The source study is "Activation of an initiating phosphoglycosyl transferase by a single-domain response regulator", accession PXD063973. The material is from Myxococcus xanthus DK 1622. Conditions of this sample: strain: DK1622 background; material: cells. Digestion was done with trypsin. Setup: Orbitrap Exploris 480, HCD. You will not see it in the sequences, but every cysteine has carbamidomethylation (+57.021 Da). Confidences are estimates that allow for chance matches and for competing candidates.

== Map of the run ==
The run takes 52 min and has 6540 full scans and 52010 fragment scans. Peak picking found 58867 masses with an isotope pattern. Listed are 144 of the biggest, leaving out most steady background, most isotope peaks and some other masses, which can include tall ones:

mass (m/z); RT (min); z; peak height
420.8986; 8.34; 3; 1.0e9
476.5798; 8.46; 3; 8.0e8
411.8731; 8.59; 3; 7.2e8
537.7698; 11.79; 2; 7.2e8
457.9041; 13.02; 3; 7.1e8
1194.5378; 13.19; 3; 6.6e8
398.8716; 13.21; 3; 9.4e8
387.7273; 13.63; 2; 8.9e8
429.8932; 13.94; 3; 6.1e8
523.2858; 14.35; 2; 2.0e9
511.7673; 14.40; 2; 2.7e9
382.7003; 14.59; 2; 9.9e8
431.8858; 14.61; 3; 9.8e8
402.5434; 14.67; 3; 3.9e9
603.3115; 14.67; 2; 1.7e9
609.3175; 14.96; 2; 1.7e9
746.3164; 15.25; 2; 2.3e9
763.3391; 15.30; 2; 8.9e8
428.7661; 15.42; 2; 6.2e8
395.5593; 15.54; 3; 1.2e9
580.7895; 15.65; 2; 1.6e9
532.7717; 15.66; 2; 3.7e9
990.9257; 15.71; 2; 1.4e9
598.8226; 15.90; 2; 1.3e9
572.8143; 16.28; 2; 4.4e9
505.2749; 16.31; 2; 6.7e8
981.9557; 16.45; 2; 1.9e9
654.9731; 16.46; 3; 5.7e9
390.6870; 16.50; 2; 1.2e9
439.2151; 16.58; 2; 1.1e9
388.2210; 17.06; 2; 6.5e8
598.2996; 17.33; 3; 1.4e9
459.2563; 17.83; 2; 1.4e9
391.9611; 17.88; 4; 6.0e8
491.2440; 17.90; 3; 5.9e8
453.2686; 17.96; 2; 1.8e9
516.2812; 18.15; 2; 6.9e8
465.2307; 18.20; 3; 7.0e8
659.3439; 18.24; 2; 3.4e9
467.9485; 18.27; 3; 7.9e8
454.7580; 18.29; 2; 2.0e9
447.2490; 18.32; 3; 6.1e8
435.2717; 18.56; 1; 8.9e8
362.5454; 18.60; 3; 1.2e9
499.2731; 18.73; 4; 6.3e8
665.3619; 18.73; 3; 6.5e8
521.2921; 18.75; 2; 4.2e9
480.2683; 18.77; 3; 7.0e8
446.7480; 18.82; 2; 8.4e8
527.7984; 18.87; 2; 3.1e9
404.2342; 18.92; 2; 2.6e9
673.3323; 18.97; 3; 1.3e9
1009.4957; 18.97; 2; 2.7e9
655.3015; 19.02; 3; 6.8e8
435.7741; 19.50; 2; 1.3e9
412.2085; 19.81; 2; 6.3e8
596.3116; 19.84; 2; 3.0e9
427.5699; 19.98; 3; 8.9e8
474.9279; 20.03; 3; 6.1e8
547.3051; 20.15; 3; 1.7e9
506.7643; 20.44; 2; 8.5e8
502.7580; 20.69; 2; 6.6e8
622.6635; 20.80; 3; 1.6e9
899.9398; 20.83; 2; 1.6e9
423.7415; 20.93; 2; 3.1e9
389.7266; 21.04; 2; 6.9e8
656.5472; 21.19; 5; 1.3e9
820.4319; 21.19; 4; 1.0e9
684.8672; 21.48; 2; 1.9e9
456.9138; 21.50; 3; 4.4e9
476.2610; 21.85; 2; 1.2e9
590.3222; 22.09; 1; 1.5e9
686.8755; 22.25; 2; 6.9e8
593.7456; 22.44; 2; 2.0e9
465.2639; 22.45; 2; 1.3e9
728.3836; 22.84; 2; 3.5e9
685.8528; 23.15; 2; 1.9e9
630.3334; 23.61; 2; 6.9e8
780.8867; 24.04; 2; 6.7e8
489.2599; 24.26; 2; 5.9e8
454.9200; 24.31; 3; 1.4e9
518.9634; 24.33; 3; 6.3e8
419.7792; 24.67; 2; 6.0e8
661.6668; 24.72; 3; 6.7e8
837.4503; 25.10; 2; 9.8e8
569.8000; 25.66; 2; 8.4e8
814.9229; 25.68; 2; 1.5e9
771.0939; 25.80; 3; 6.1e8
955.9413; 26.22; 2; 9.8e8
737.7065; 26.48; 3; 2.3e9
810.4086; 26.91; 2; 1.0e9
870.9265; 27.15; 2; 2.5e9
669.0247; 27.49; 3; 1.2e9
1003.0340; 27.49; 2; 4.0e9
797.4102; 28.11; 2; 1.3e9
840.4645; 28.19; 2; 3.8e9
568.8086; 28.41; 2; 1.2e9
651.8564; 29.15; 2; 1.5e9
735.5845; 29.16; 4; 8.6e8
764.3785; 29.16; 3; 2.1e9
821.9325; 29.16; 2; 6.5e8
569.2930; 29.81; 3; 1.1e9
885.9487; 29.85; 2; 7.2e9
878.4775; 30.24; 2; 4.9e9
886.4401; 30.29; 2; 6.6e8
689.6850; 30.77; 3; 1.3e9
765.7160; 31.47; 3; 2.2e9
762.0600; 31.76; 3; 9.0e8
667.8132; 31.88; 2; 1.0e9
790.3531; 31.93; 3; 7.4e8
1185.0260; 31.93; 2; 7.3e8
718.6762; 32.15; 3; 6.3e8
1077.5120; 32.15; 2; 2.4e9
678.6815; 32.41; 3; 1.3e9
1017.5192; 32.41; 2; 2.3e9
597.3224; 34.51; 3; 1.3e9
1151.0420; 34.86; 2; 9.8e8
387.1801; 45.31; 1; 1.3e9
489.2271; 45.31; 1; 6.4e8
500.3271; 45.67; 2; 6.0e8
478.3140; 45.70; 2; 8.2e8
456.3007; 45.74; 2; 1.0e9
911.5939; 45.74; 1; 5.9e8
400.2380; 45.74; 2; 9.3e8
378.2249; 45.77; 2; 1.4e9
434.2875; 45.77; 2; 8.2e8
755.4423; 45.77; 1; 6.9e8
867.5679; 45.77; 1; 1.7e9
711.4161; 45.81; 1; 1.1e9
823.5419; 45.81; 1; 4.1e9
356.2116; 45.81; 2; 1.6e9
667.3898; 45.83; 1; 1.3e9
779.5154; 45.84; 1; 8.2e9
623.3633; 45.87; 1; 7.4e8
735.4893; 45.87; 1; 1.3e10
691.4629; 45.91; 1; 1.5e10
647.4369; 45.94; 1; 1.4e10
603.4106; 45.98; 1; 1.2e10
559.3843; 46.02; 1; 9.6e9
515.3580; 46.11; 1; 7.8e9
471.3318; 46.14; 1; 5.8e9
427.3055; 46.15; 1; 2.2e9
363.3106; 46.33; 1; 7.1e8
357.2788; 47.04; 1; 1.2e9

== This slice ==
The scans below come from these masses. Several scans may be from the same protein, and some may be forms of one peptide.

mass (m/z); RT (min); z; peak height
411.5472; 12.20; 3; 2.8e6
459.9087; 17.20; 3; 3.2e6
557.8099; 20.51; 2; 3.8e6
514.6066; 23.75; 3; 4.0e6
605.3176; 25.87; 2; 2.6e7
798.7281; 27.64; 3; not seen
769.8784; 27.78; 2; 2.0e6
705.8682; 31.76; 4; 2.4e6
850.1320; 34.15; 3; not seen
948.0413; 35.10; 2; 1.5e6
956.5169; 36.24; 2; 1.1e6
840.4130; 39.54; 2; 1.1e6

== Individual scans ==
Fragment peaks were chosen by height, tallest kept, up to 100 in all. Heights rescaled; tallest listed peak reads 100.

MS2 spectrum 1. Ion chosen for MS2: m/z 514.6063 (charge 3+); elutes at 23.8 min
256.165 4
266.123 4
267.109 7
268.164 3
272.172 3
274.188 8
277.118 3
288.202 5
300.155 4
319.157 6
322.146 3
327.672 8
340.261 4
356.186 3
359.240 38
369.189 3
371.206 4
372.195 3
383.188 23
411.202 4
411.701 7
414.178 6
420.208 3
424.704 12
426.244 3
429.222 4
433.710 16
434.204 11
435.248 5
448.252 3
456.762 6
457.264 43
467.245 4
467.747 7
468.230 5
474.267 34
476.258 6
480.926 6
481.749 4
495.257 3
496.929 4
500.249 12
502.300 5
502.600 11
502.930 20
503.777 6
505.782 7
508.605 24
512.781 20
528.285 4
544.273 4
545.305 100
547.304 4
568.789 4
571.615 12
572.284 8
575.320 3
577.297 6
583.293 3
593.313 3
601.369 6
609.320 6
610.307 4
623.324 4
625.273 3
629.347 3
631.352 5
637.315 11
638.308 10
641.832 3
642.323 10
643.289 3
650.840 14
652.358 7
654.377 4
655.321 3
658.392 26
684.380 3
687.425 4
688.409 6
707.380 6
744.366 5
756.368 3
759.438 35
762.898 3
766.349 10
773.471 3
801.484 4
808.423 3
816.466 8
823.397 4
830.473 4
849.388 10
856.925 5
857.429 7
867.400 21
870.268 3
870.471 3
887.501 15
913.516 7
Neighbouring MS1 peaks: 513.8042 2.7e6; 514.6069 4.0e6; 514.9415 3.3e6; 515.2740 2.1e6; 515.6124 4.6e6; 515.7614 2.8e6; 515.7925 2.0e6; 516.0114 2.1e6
Assigned peaks: 267.109 internal-EH, 277.118 internal-FE, 300.155 internal-IAD, 319.157 b5-H2O++, 359.240 y3+, 371.206 b3-H2O+, 372.195 b3-NH3+, 383.188 b6-H2O++, 414.178 internal-FEH, 433.710 b7-H2O++, 434.204 b7-NH3++, 435.248 y8-H2O++, 474.267 y4+, 500.249 b4-H2O+, 503.777 y9-H2O++, 508.605 parent-H2O+++, 512.781 y9++, 528.285 y5-NH3+, 545.305 y5+, 568.789 y10-NH3++, 577.297 y10++, 583.293 b10-H2O++, 637.315 b5-H2O+, 641.832 y11-H2O++, 642.323 y11-NH3++, 650.840 y11++, 655.321 b5+, 658.392 y6+, 707.380 y12++, 759.438 y7+, 766.349 b6-NH3+, 867.400 b7-NH3+, 870.471 y8-NH3+, 887.501 y8+
Best hit: QLFEHQTIADLAR
Conf.: 0.99
Other possibilities: n/a

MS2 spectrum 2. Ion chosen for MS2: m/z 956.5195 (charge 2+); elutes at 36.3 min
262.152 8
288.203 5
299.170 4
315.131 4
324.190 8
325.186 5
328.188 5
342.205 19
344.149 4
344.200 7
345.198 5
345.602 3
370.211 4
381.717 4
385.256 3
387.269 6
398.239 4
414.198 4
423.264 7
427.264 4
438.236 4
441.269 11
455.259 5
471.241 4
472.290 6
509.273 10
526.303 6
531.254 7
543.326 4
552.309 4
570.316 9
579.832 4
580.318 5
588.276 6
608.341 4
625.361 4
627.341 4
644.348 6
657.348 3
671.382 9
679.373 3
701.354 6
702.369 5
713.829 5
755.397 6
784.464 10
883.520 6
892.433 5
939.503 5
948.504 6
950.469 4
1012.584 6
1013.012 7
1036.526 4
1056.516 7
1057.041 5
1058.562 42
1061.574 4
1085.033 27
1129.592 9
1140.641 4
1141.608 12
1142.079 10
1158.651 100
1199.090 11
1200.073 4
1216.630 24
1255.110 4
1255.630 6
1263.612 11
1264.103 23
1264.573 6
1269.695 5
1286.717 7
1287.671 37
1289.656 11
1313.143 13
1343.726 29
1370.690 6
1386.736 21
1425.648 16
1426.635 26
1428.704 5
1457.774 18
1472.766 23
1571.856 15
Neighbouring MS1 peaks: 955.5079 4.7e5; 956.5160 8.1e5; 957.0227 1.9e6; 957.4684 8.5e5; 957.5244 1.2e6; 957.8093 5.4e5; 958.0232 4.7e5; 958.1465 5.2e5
Assigned peaks: 262.152 y2+, 299.170 internal-ANL, 325.186 internal-GLGP, 370.211 internal-ANLA, 398.239 internal-VANL, 427.264 a5+, 438.236 b5-NH3+, 455.259 b5+, 509.273 b6-NH3+, 526.303 b6+, 531.254 y5+, 608.341 b7-NH3+, 625.361 b7+, 644.348 y6+, 679.373 b8-NH3+, 701.354 y7+, 1058.562 y10+, 1129.592 y11+, 1216.630 y12+, 1287.671 y13+, 1386.736 y14+, 1457.774 y15+
Best hit: GVANLAVASAPLFGLGPDSR
Conf.: 0.50
Other possibilities: GVANIAVASAPLFGLGPDSR (confidence 0.50)
Apparently also in the isolation window: EIVVEGQPGEELFVVIR, 2+, precursor 957.03. Ions: 288.203 y2+, 387.269 y3+, 441.269 b4+, 570.316 b5+, 755.397 b7+, 1158.651 y10+, 1286.717 y11+, 1343.726 y12+, 1472.766 y13+

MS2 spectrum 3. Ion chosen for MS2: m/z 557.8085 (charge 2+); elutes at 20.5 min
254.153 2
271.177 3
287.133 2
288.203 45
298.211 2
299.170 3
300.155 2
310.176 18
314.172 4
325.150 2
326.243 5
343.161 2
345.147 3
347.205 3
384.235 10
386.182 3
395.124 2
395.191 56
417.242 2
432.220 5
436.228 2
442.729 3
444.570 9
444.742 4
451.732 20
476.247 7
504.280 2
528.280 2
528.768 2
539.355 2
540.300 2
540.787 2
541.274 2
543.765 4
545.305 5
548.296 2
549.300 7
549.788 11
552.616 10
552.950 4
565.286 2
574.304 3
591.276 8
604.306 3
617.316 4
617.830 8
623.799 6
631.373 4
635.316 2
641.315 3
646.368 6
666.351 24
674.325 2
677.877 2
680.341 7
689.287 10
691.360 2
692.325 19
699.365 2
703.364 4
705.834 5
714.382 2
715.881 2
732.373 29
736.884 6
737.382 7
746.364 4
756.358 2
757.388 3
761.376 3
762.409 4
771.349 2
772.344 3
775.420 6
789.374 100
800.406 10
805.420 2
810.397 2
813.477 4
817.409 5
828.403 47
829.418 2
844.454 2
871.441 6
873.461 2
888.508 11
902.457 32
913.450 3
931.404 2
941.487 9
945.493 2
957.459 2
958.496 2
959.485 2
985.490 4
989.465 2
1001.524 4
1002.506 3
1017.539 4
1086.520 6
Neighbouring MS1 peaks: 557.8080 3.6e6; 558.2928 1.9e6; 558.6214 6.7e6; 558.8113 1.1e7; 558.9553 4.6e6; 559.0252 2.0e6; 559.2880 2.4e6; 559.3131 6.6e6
Assigned peaks: 287.133 y5-H2O++, 326.243 b3+, 347.205 y3+, 386.182 y7-H2O++, 395.191 y7++, 442.729 y8-H2O++, 451.732 y8++, 476.247 y4+, 549.300 parent-NH3++, 591.276 y5+, 692.325 y6+, 772.344 y7-NH3+, 789.374 y7+, 902.457 y8+, 1001.524 y9+
Best hit: LVLPTDETAR
Conf.: 0.99
Other possibilities: n/a

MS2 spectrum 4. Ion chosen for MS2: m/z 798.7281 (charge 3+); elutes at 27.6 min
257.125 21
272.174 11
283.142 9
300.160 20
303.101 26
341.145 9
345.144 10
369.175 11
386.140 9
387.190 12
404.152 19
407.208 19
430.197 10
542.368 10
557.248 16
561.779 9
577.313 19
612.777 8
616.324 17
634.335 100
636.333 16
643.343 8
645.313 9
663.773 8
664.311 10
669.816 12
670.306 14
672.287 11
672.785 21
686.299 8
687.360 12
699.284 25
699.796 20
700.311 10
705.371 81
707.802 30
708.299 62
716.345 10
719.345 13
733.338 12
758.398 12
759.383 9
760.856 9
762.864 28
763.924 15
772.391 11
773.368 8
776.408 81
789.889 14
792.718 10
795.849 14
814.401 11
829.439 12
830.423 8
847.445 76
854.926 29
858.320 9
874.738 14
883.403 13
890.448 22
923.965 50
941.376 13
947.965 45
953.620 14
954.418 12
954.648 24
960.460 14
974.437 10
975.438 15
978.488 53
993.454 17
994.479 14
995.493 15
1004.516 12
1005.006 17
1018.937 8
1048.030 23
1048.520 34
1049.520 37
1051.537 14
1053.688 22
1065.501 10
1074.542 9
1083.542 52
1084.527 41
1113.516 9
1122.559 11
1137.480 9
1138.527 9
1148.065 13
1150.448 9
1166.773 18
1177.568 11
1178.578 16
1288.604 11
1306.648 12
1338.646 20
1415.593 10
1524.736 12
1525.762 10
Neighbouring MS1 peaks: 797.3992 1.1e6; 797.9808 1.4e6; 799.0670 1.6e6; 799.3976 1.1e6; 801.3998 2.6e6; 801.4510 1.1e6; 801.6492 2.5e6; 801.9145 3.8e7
Assigned peaks: 300.160 b3+, 345.144 internal-TDGA, 369.175 b4-H2O+, 387.190 b4+, 561.779 y11++, 669.816 y13++, 719.345 y14++, 762.864 y15++, 789.889 y16-NH3++, 792.718 parent-H2O+++, 854.926 y17++, 890.448 y18++, 947.965 y19++, 994.479 y9+, 995.493 y20-H2O++, 1004.516 y20++, 1048.030 y21++, 1048.520 y10-NH3+, 1049.520 y10-NH3+ isotope, 1074.542 y22-H2O++, 1083.542 y22++, 1122.559 y11+, 1148.065 y23++, 1338.646 y13+, 1524.736 y15+
Best hit: VEASLDALASVTDGASSRPGSFEK
Conf.: 0.99
Other possibilities: n/a

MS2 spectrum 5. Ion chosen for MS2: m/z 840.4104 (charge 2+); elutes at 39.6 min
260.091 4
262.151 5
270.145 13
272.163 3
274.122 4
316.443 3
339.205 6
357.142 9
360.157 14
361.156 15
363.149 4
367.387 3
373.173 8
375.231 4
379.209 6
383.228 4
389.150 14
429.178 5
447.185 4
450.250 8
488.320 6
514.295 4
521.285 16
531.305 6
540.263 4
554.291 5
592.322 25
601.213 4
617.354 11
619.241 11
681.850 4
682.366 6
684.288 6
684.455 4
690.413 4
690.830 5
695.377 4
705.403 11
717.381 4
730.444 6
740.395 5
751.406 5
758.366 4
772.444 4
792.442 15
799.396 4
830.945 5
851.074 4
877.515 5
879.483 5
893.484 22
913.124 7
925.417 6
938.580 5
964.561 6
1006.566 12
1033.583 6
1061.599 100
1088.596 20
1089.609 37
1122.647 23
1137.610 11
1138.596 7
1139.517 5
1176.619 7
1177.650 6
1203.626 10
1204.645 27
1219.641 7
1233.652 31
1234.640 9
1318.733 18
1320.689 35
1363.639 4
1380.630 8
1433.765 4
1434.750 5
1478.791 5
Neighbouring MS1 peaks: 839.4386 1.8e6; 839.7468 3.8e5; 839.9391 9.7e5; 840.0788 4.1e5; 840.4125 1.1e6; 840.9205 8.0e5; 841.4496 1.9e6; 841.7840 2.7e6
Assigned peaks: 262.151 y2+, 357.142 internal-SGDP, 360.157 b3+, 373.173 internal-DLSG, 375.231 y3+, 429.178 b4-H2O+, 447.185 b4+, 488.320 y4+, 531.305 y9++, 617.354 y5+, 619.241 b6+, 717.381 y13++, 730.444 y6+, 877.515 y7+, 964.561 y8+, 1061.599 y9+, 1176.619 y10+, 1233.652 y11+, 1320.689 y12+, 1433.765 y13+
Best hit: MDLSGDPSFLELLSR
Conf.: 0.90
Other possibilities: n/a

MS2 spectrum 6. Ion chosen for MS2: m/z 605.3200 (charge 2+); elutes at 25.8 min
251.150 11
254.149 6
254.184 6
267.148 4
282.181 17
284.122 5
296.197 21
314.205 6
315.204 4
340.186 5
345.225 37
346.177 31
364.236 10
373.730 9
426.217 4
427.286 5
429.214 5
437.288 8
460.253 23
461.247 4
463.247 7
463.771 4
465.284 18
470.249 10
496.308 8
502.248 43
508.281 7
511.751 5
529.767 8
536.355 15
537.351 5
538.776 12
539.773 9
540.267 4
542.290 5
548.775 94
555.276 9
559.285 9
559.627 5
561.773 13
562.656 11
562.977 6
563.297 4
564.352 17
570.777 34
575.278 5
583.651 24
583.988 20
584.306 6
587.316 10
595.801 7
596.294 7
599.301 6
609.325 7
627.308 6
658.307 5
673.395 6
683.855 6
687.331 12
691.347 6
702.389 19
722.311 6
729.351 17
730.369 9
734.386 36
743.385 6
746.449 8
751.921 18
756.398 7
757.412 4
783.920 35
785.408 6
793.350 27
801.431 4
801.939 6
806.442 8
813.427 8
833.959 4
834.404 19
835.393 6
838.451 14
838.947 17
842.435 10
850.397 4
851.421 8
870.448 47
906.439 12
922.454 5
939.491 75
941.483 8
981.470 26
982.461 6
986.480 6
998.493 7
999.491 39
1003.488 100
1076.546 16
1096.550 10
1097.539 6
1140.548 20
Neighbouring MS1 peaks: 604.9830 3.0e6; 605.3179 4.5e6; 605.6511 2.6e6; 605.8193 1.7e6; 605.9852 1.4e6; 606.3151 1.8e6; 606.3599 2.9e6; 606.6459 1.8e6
Assigned peaks: 284.122 internal-PEG, 340.186 b3+, 345.225 y3+, 508.281 y4+, 539.773 y10-H2O++, 540.267 y10-NH3++, 548.775 y10++, 756.398 y6+, 813.427 y7+, 870.448 y8+, 981.470 y9-H2O+, 982.461 y9-NH3+, 999.491 y9+, 1096.550 y10+
Best hit: LPEGGFTYLGR
Conf.: 0.90
Other possibilities: n/a

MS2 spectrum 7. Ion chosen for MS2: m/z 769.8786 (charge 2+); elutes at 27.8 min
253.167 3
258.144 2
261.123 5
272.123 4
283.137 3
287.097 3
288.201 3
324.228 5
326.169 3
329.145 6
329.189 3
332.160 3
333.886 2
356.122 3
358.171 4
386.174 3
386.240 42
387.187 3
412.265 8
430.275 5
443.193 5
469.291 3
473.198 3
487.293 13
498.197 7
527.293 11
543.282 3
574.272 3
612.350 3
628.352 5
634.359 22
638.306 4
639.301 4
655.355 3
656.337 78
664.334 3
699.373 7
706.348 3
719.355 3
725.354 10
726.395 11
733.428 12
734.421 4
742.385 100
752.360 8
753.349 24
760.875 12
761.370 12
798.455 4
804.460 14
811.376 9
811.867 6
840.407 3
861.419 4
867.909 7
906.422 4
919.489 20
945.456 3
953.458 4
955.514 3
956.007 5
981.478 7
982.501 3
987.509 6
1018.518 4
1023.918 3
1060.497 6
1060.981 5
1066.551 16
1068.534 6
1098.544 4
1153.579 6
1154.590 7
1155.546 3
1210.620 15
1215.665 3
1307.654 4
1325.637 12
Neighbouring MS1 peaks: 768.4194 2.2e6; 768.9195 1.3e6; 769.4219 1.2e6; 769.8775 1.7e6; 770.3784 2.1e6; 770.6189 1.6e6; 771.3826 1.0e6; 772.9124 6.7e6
Assigned peaks: 272.123 internal-GVD, 329.145 b4+, 358.171 a5+, 386.174 b5+, 386.240 y4+, 473.198 b6+, 487.293 y5+, 634.359 y6+, 733.428 y7+, 760.875 parent-H2O++, 761.370 parent-NH3++, 804.460 y8+, 919.489 y9+, 1066.551 y10+, 1153.579 y11+, 1154.590 y11+ isotope, 1210.620 y12+, 1325.637 y13+
Best hit: GGVDGSFDAVFTPAAK
Conf.: 0.99
Other possibilities: n/a

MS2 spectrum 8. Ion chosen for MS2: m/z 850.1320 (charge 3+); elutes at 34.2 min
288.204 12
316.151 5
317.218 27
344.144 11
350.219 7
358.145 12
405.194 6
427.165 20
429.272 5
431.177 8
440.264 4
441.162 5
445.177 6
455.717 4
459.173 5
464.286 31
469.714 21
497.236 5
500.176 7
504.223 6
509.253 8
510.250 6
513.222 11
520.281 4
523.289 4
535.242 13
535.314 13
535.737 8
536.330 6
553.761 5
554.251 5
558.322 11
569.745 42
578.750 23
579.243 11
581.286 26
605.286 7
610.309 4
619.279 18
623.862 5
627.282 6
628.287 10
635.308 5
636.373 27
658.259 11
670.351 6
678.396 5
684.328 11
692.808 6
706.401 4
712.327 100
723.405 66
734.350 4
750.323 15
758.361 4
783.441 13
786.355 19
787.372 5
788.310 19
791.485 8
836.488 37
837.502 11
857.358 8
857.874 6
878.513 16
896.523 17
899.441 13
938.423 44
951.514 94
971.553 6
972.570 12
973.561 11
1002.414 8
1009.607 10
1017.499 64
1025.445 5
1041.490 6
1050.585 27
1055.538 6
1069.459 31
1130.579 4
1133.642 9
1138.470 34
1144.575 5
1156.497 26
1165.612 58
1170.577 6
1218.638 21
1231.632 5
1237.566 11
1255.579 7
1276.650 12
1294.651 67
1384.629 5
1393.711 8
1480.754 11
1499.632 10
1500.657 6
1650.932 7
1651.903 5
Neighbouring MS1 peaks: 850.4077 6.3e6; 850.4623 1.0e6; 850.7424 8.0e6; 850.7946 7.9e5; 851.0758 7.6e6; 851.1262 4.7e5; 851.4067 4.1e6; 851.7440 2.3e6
Assigned peaks: 288.204 y2+, 509.253 y9++, 523.289 b10-NH3++, 558.322 b11-H2O++, 623.862 b12++, 678.396 b6+, 791.485 b7+, 878.513 b8+, 1017.499 y9+, 1130.579 y10+, 1133.642 b11+, 1231.632 y11+
Best hit: HITQVVLSPSALATLPEGAYPDLR
Conf.: 0.90
Other possibilities: n/a
Apparently also in the isolation window: LVHCAMPEMSVEDVDLSTAFLGK, 3+, precursor 850.41. Ions: 317.218 y3+, 350.219 b3+, 464.286 y4+, 510.250 b4+, 581.286 b5+, 636.373 y6+, 712.327 b6+, 723.405 y7+, 836.488 y8+, 938.423 b8+, 951.514 y9+, 1050.585 y10+, 1069.459 b9+, 1156.497 b10+, 1165.612 y11+, 1294.651 y12+, 1480.754 y14+, 1499.632 b13+

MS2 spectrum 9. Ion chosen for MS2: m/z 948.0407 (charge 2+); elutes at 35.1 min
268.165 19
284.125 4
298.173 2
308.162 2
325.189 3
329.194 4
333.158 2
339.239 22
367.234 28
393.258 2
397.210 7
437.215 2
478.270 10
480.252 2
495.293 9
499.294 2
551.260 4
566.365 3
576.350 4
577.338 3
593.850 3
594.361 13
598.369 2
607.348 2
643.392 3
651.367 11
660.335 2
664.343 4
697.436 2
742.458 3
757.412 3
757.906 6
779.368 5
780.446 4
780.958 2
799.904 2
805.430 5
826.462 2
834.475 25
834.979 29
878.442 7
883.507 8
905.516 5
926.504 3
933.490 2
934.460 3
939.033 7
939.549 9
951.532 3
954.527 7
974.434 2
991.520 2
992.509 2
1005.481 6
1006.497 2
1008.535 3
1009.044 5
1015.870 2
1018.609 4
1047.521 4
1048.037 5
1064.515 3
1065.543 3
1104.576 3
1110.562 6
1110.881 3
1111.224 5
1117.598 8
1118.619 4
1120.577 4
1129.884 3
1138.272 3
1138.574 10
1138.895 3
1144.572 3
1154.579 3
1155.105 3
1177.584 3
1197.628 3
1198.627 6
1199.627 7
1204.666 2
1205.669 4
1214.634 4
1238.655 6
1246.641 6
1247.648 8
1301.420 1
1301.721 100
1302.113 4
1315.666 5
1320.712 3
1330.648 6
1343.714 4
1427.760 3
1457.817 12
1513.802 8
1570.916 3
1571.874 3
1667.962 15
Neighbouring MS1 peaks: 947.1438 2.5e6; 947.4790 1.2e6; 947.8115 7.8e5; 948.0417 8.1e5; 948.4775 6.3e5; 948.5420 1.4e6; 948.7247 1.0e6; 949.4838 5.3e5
Assigned peaks: 268.165 internal-PIG, 284.125 internal-PGE, 308.162 b3-NH3+, 325.189 b3+, 367.234 internal-VPIG, 397.210 internal-PGEL, 478.270 b5-NH3+, 495.293 b5+, 566.365 a6+, 576.350 b6-H2O+, 577.338 b6-NH3+, 594.361 b6+, 643.392 y7+, 651.367 y13++, 742.458 y8+, 834.475 y17++, 834.979 y17++ isotope, 905.516 y9+, 939.033 parent-H2O++, 1018.609 y10+, 1204.666 y12+, 1301.721 y13+, 1457.817 y15+, 1570.916 y16+, 1667.962 y17+
Best hit: QVPIGVPGELYVGGVALAR
Conf.: 0.99
Other possibilities: n/a

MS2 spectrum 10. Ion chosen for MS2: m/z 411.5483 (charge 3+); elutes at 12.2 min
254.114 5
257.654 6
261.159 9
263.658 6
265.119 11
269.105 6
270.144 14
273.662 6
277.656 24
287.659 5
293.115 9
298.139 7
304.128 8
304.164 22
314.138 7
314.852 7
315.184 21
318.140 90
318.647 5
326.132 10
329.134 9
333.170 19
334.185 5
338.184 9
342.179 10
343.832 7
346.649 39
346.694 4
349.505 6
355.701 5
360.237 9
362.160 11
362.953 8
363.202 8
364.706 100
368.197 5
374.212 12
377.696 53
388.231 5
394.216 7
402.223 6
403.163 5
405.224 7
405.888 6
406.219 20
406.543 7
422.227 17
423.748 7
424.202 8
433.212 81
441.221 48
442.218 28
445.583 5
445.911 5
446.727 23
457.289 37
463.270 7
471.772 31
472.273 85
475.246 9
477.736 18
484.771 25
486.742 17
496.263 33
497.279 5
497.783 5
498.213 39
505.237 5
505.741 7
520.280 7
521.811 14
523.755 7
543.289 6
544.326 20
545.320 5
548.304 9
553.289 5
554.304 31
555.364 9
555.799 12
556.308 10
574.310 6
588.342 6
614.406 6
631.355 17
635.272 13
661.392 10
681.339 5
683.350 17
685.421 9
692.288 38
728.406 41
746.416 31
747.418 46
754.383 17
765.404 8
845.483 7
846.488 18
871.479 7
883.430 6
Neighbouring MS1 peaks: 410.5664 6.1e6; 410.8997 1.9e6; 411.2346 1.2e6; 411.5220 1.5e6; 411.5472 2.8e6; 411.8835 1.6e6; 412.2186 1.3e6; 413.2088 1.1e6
Assigned peaks: 261.159 b2+, 263.658 y5-H2O++, 355.701 y7-H2O++, 360.237 y3+, 364.706 y7++, 422.227 y8++, 457.289 y4+, 477.736 y9-H2O++, 486.742 y9++, 505.237 b4+, 543.289 y10++, 544.326 y5+, 631.355 y6+, 728.406 y7+
Best hit: FIEDPSSPGKR
Conf.: 0.99
Other possibilities: n/a
Apparently also in the isolation window: EGYEAEIHER, 3+, precursor 411.52. Ions: 304.164 y2+, 441.221 y3+, 554.304 y4+, 683.350 y5+, 754.383 y6+, 883.430 y7+

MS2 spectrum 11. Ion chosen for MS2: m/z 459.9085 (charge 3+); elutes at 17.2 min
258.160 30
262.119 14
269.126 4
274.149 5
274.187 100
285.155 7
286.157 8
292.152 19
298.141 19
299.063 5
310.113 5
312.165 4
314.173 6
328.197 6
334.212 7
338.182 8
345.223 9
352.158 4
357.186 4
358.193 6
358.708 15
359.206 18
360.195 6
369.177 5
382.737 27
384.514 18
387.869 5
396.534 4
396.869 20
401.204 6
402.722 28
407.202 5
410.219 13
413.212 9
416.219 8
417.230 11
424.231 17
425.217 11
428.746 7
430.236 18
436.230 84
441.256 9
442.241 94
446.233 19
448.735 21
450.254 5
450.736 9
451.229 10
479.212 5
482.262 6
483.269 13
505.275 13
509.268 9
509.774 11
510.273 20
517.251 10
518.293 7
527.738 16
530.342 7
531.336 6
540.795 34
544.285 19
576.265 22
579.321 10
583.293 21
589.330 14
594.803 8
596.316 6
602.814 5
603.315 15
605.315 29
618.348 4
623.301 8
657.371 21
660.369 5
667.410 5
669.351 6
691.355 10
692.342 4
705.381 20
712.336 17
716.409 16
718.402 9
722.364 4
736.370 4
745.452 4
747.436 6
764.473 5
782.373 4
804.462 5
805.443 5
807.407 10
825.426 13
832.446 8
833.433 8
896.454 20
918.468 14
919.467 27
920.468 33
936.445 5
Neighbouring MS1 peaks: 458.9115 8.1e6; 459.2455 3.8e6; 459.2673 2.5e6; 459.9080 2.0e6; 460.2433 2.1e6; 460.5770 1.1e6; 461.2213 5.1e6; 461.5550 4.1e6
Assigned peaks: 274.187 y2+, 292.152 y5++, 298.141 b3+, 310.113 internal-HGD, 314.173 internal-EAI, 369.177 b4+, 413.212 y7++, 436.230 y12+++, 446.233 y4+, 448.735 y8++, 451.229 internal-ALEH, 482.262 b5+, 505.275 y9++, 540.795 y10++, 583.293 y5+, 596.316 y11-H2O++, 605.315 y11++, 712.336 y6+, 807.407 y7-H2O+, 825.426 y7+, 896.454 y8+
Best hit: APEAIALEHGDVR
Conf.: 0.99
Other possibilities: n/a

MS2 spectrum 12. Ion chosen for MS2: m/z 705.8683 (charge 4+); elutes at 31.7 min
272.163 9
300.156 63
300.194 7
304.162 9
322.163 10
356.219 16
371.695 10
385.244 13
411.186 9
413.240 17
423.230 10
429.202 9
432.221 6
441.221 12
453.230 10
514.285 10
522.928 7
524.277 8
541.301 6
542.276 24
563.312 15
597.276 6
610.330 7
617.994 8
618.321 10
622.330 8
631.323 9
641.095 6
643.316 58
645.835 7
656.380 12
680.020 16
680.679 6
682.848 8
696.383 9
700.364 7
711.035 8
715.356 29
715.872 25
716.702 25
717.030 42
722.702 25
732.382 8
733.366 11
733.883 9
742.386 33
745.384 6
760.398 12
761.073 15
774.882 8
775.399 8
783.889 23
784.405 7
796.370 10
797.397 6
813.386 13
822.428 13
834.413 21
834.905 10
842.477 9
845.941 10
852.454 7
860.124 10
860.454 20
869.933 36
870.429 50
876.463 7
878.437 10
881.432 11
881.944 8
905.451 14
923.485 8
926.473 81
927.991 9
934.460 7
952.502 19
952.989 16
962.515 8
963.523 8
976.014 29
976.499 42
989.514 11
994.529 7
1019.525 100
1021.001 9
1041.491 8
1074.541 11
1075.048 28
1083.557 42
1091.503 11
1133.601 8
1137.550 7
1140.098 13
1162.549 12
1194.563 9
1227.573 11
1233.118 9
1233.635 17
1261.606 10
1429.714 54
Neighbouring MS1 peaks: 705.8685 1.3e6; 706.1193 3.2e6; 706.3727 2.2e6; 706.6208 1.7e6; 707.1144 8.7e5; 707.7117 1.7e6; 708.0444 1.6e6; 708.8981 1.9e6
Assigned peaks: 300.156 internal-ELG, 300.194 internal-SVL, 304.162 y2+, 322.163 y5++, 356.219 b3+, 371.695 y6++, 385.244 a4+, 413.240 b4+, 429.202 internal-ELGE, 441.221 y3+, 453.230 y7++, 514.285 a5+, 522.928 y14+++, 524.277 b5-H2O+, 542.276 b5+, 617.994 y17+++, 631.323 y11++, 643.316 y5+, 680.020 y19+++, 696.383 b13++, 715.356 y13++, 722.702 y20+++, 742.386 y6+, 760.398 y21+++, 774.882 y14-H2O++, 783.889 y14++, 822.428 y23+++, 834.413 y15++, 852.454 b8-H2O+, 860.124 y24+++, 860.454 y24+++ isotope, 869.933 y16++, 870.429 y16++ isotope, 905.451 y7+, 926.473 y17++, 952.502 b9-NH3+, 976.014 y18++, 976.499 y8+, 1019.525 y19++, 1074.541 y20-H2O++, 1075.048 y20-NH3++, 1083.557 y20++, 1091.503 y9+, 1140.098 b22++, 1162.549 y10+, 1233.118 y23++, 1261.606 y11+, 1429.714 y13+
Best hit: IELGEIQSVLATHPAVADAYVTTHER
Conf.: 0.99
Other possibilities: n/a

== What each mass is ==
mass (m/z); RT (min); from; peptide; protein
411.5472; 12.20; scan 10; FIEDPSSPGKR; mchB
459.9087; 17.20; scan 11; APEAIALEHGDVR; mchB
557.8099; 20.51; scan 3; LVLPTDETAR; mchB
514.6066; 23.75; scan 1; QLFEHQTIADLAR; mchB
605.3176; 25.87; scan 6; LPEGGFTYLGR; mchB
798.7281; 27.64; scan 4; VEASLDALASVTDGASSRPGSFEK; mchB
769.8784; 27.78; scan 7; GGVDGSFDAVFTPAAK; mchB
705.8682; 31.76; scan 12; IELGEIQSVLATHPAVADAYVTTHER; mchB
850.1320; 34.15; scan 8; HITQVVLSPSALATLPEGAYPDLR; mchB
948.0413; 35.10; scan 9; QVPIGVPGELYVGGVALAR; mchB
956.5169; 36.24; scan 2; GVANLAVASAPLFGLGPDSR (I or L uncertain); mchB
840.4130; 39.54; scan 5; MDLSGDPSFLELLSR; mchB

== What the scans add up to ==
- Scans 1, 2, 3, 4, 5, 6, 7, 8, 9, 10, 11 and 12: 12 peptides of Non-ribosomal peptide synthetase (mchB, Q1D517). These scans cover residues 873-883, 894-904, 916-941, 1274-1297, 1341-1356, 1841-1855, 2015-2027, 2165-2184, 2210-2219, 2232-2255, 2325-2343 and 2551-2563 of its 3048 residues.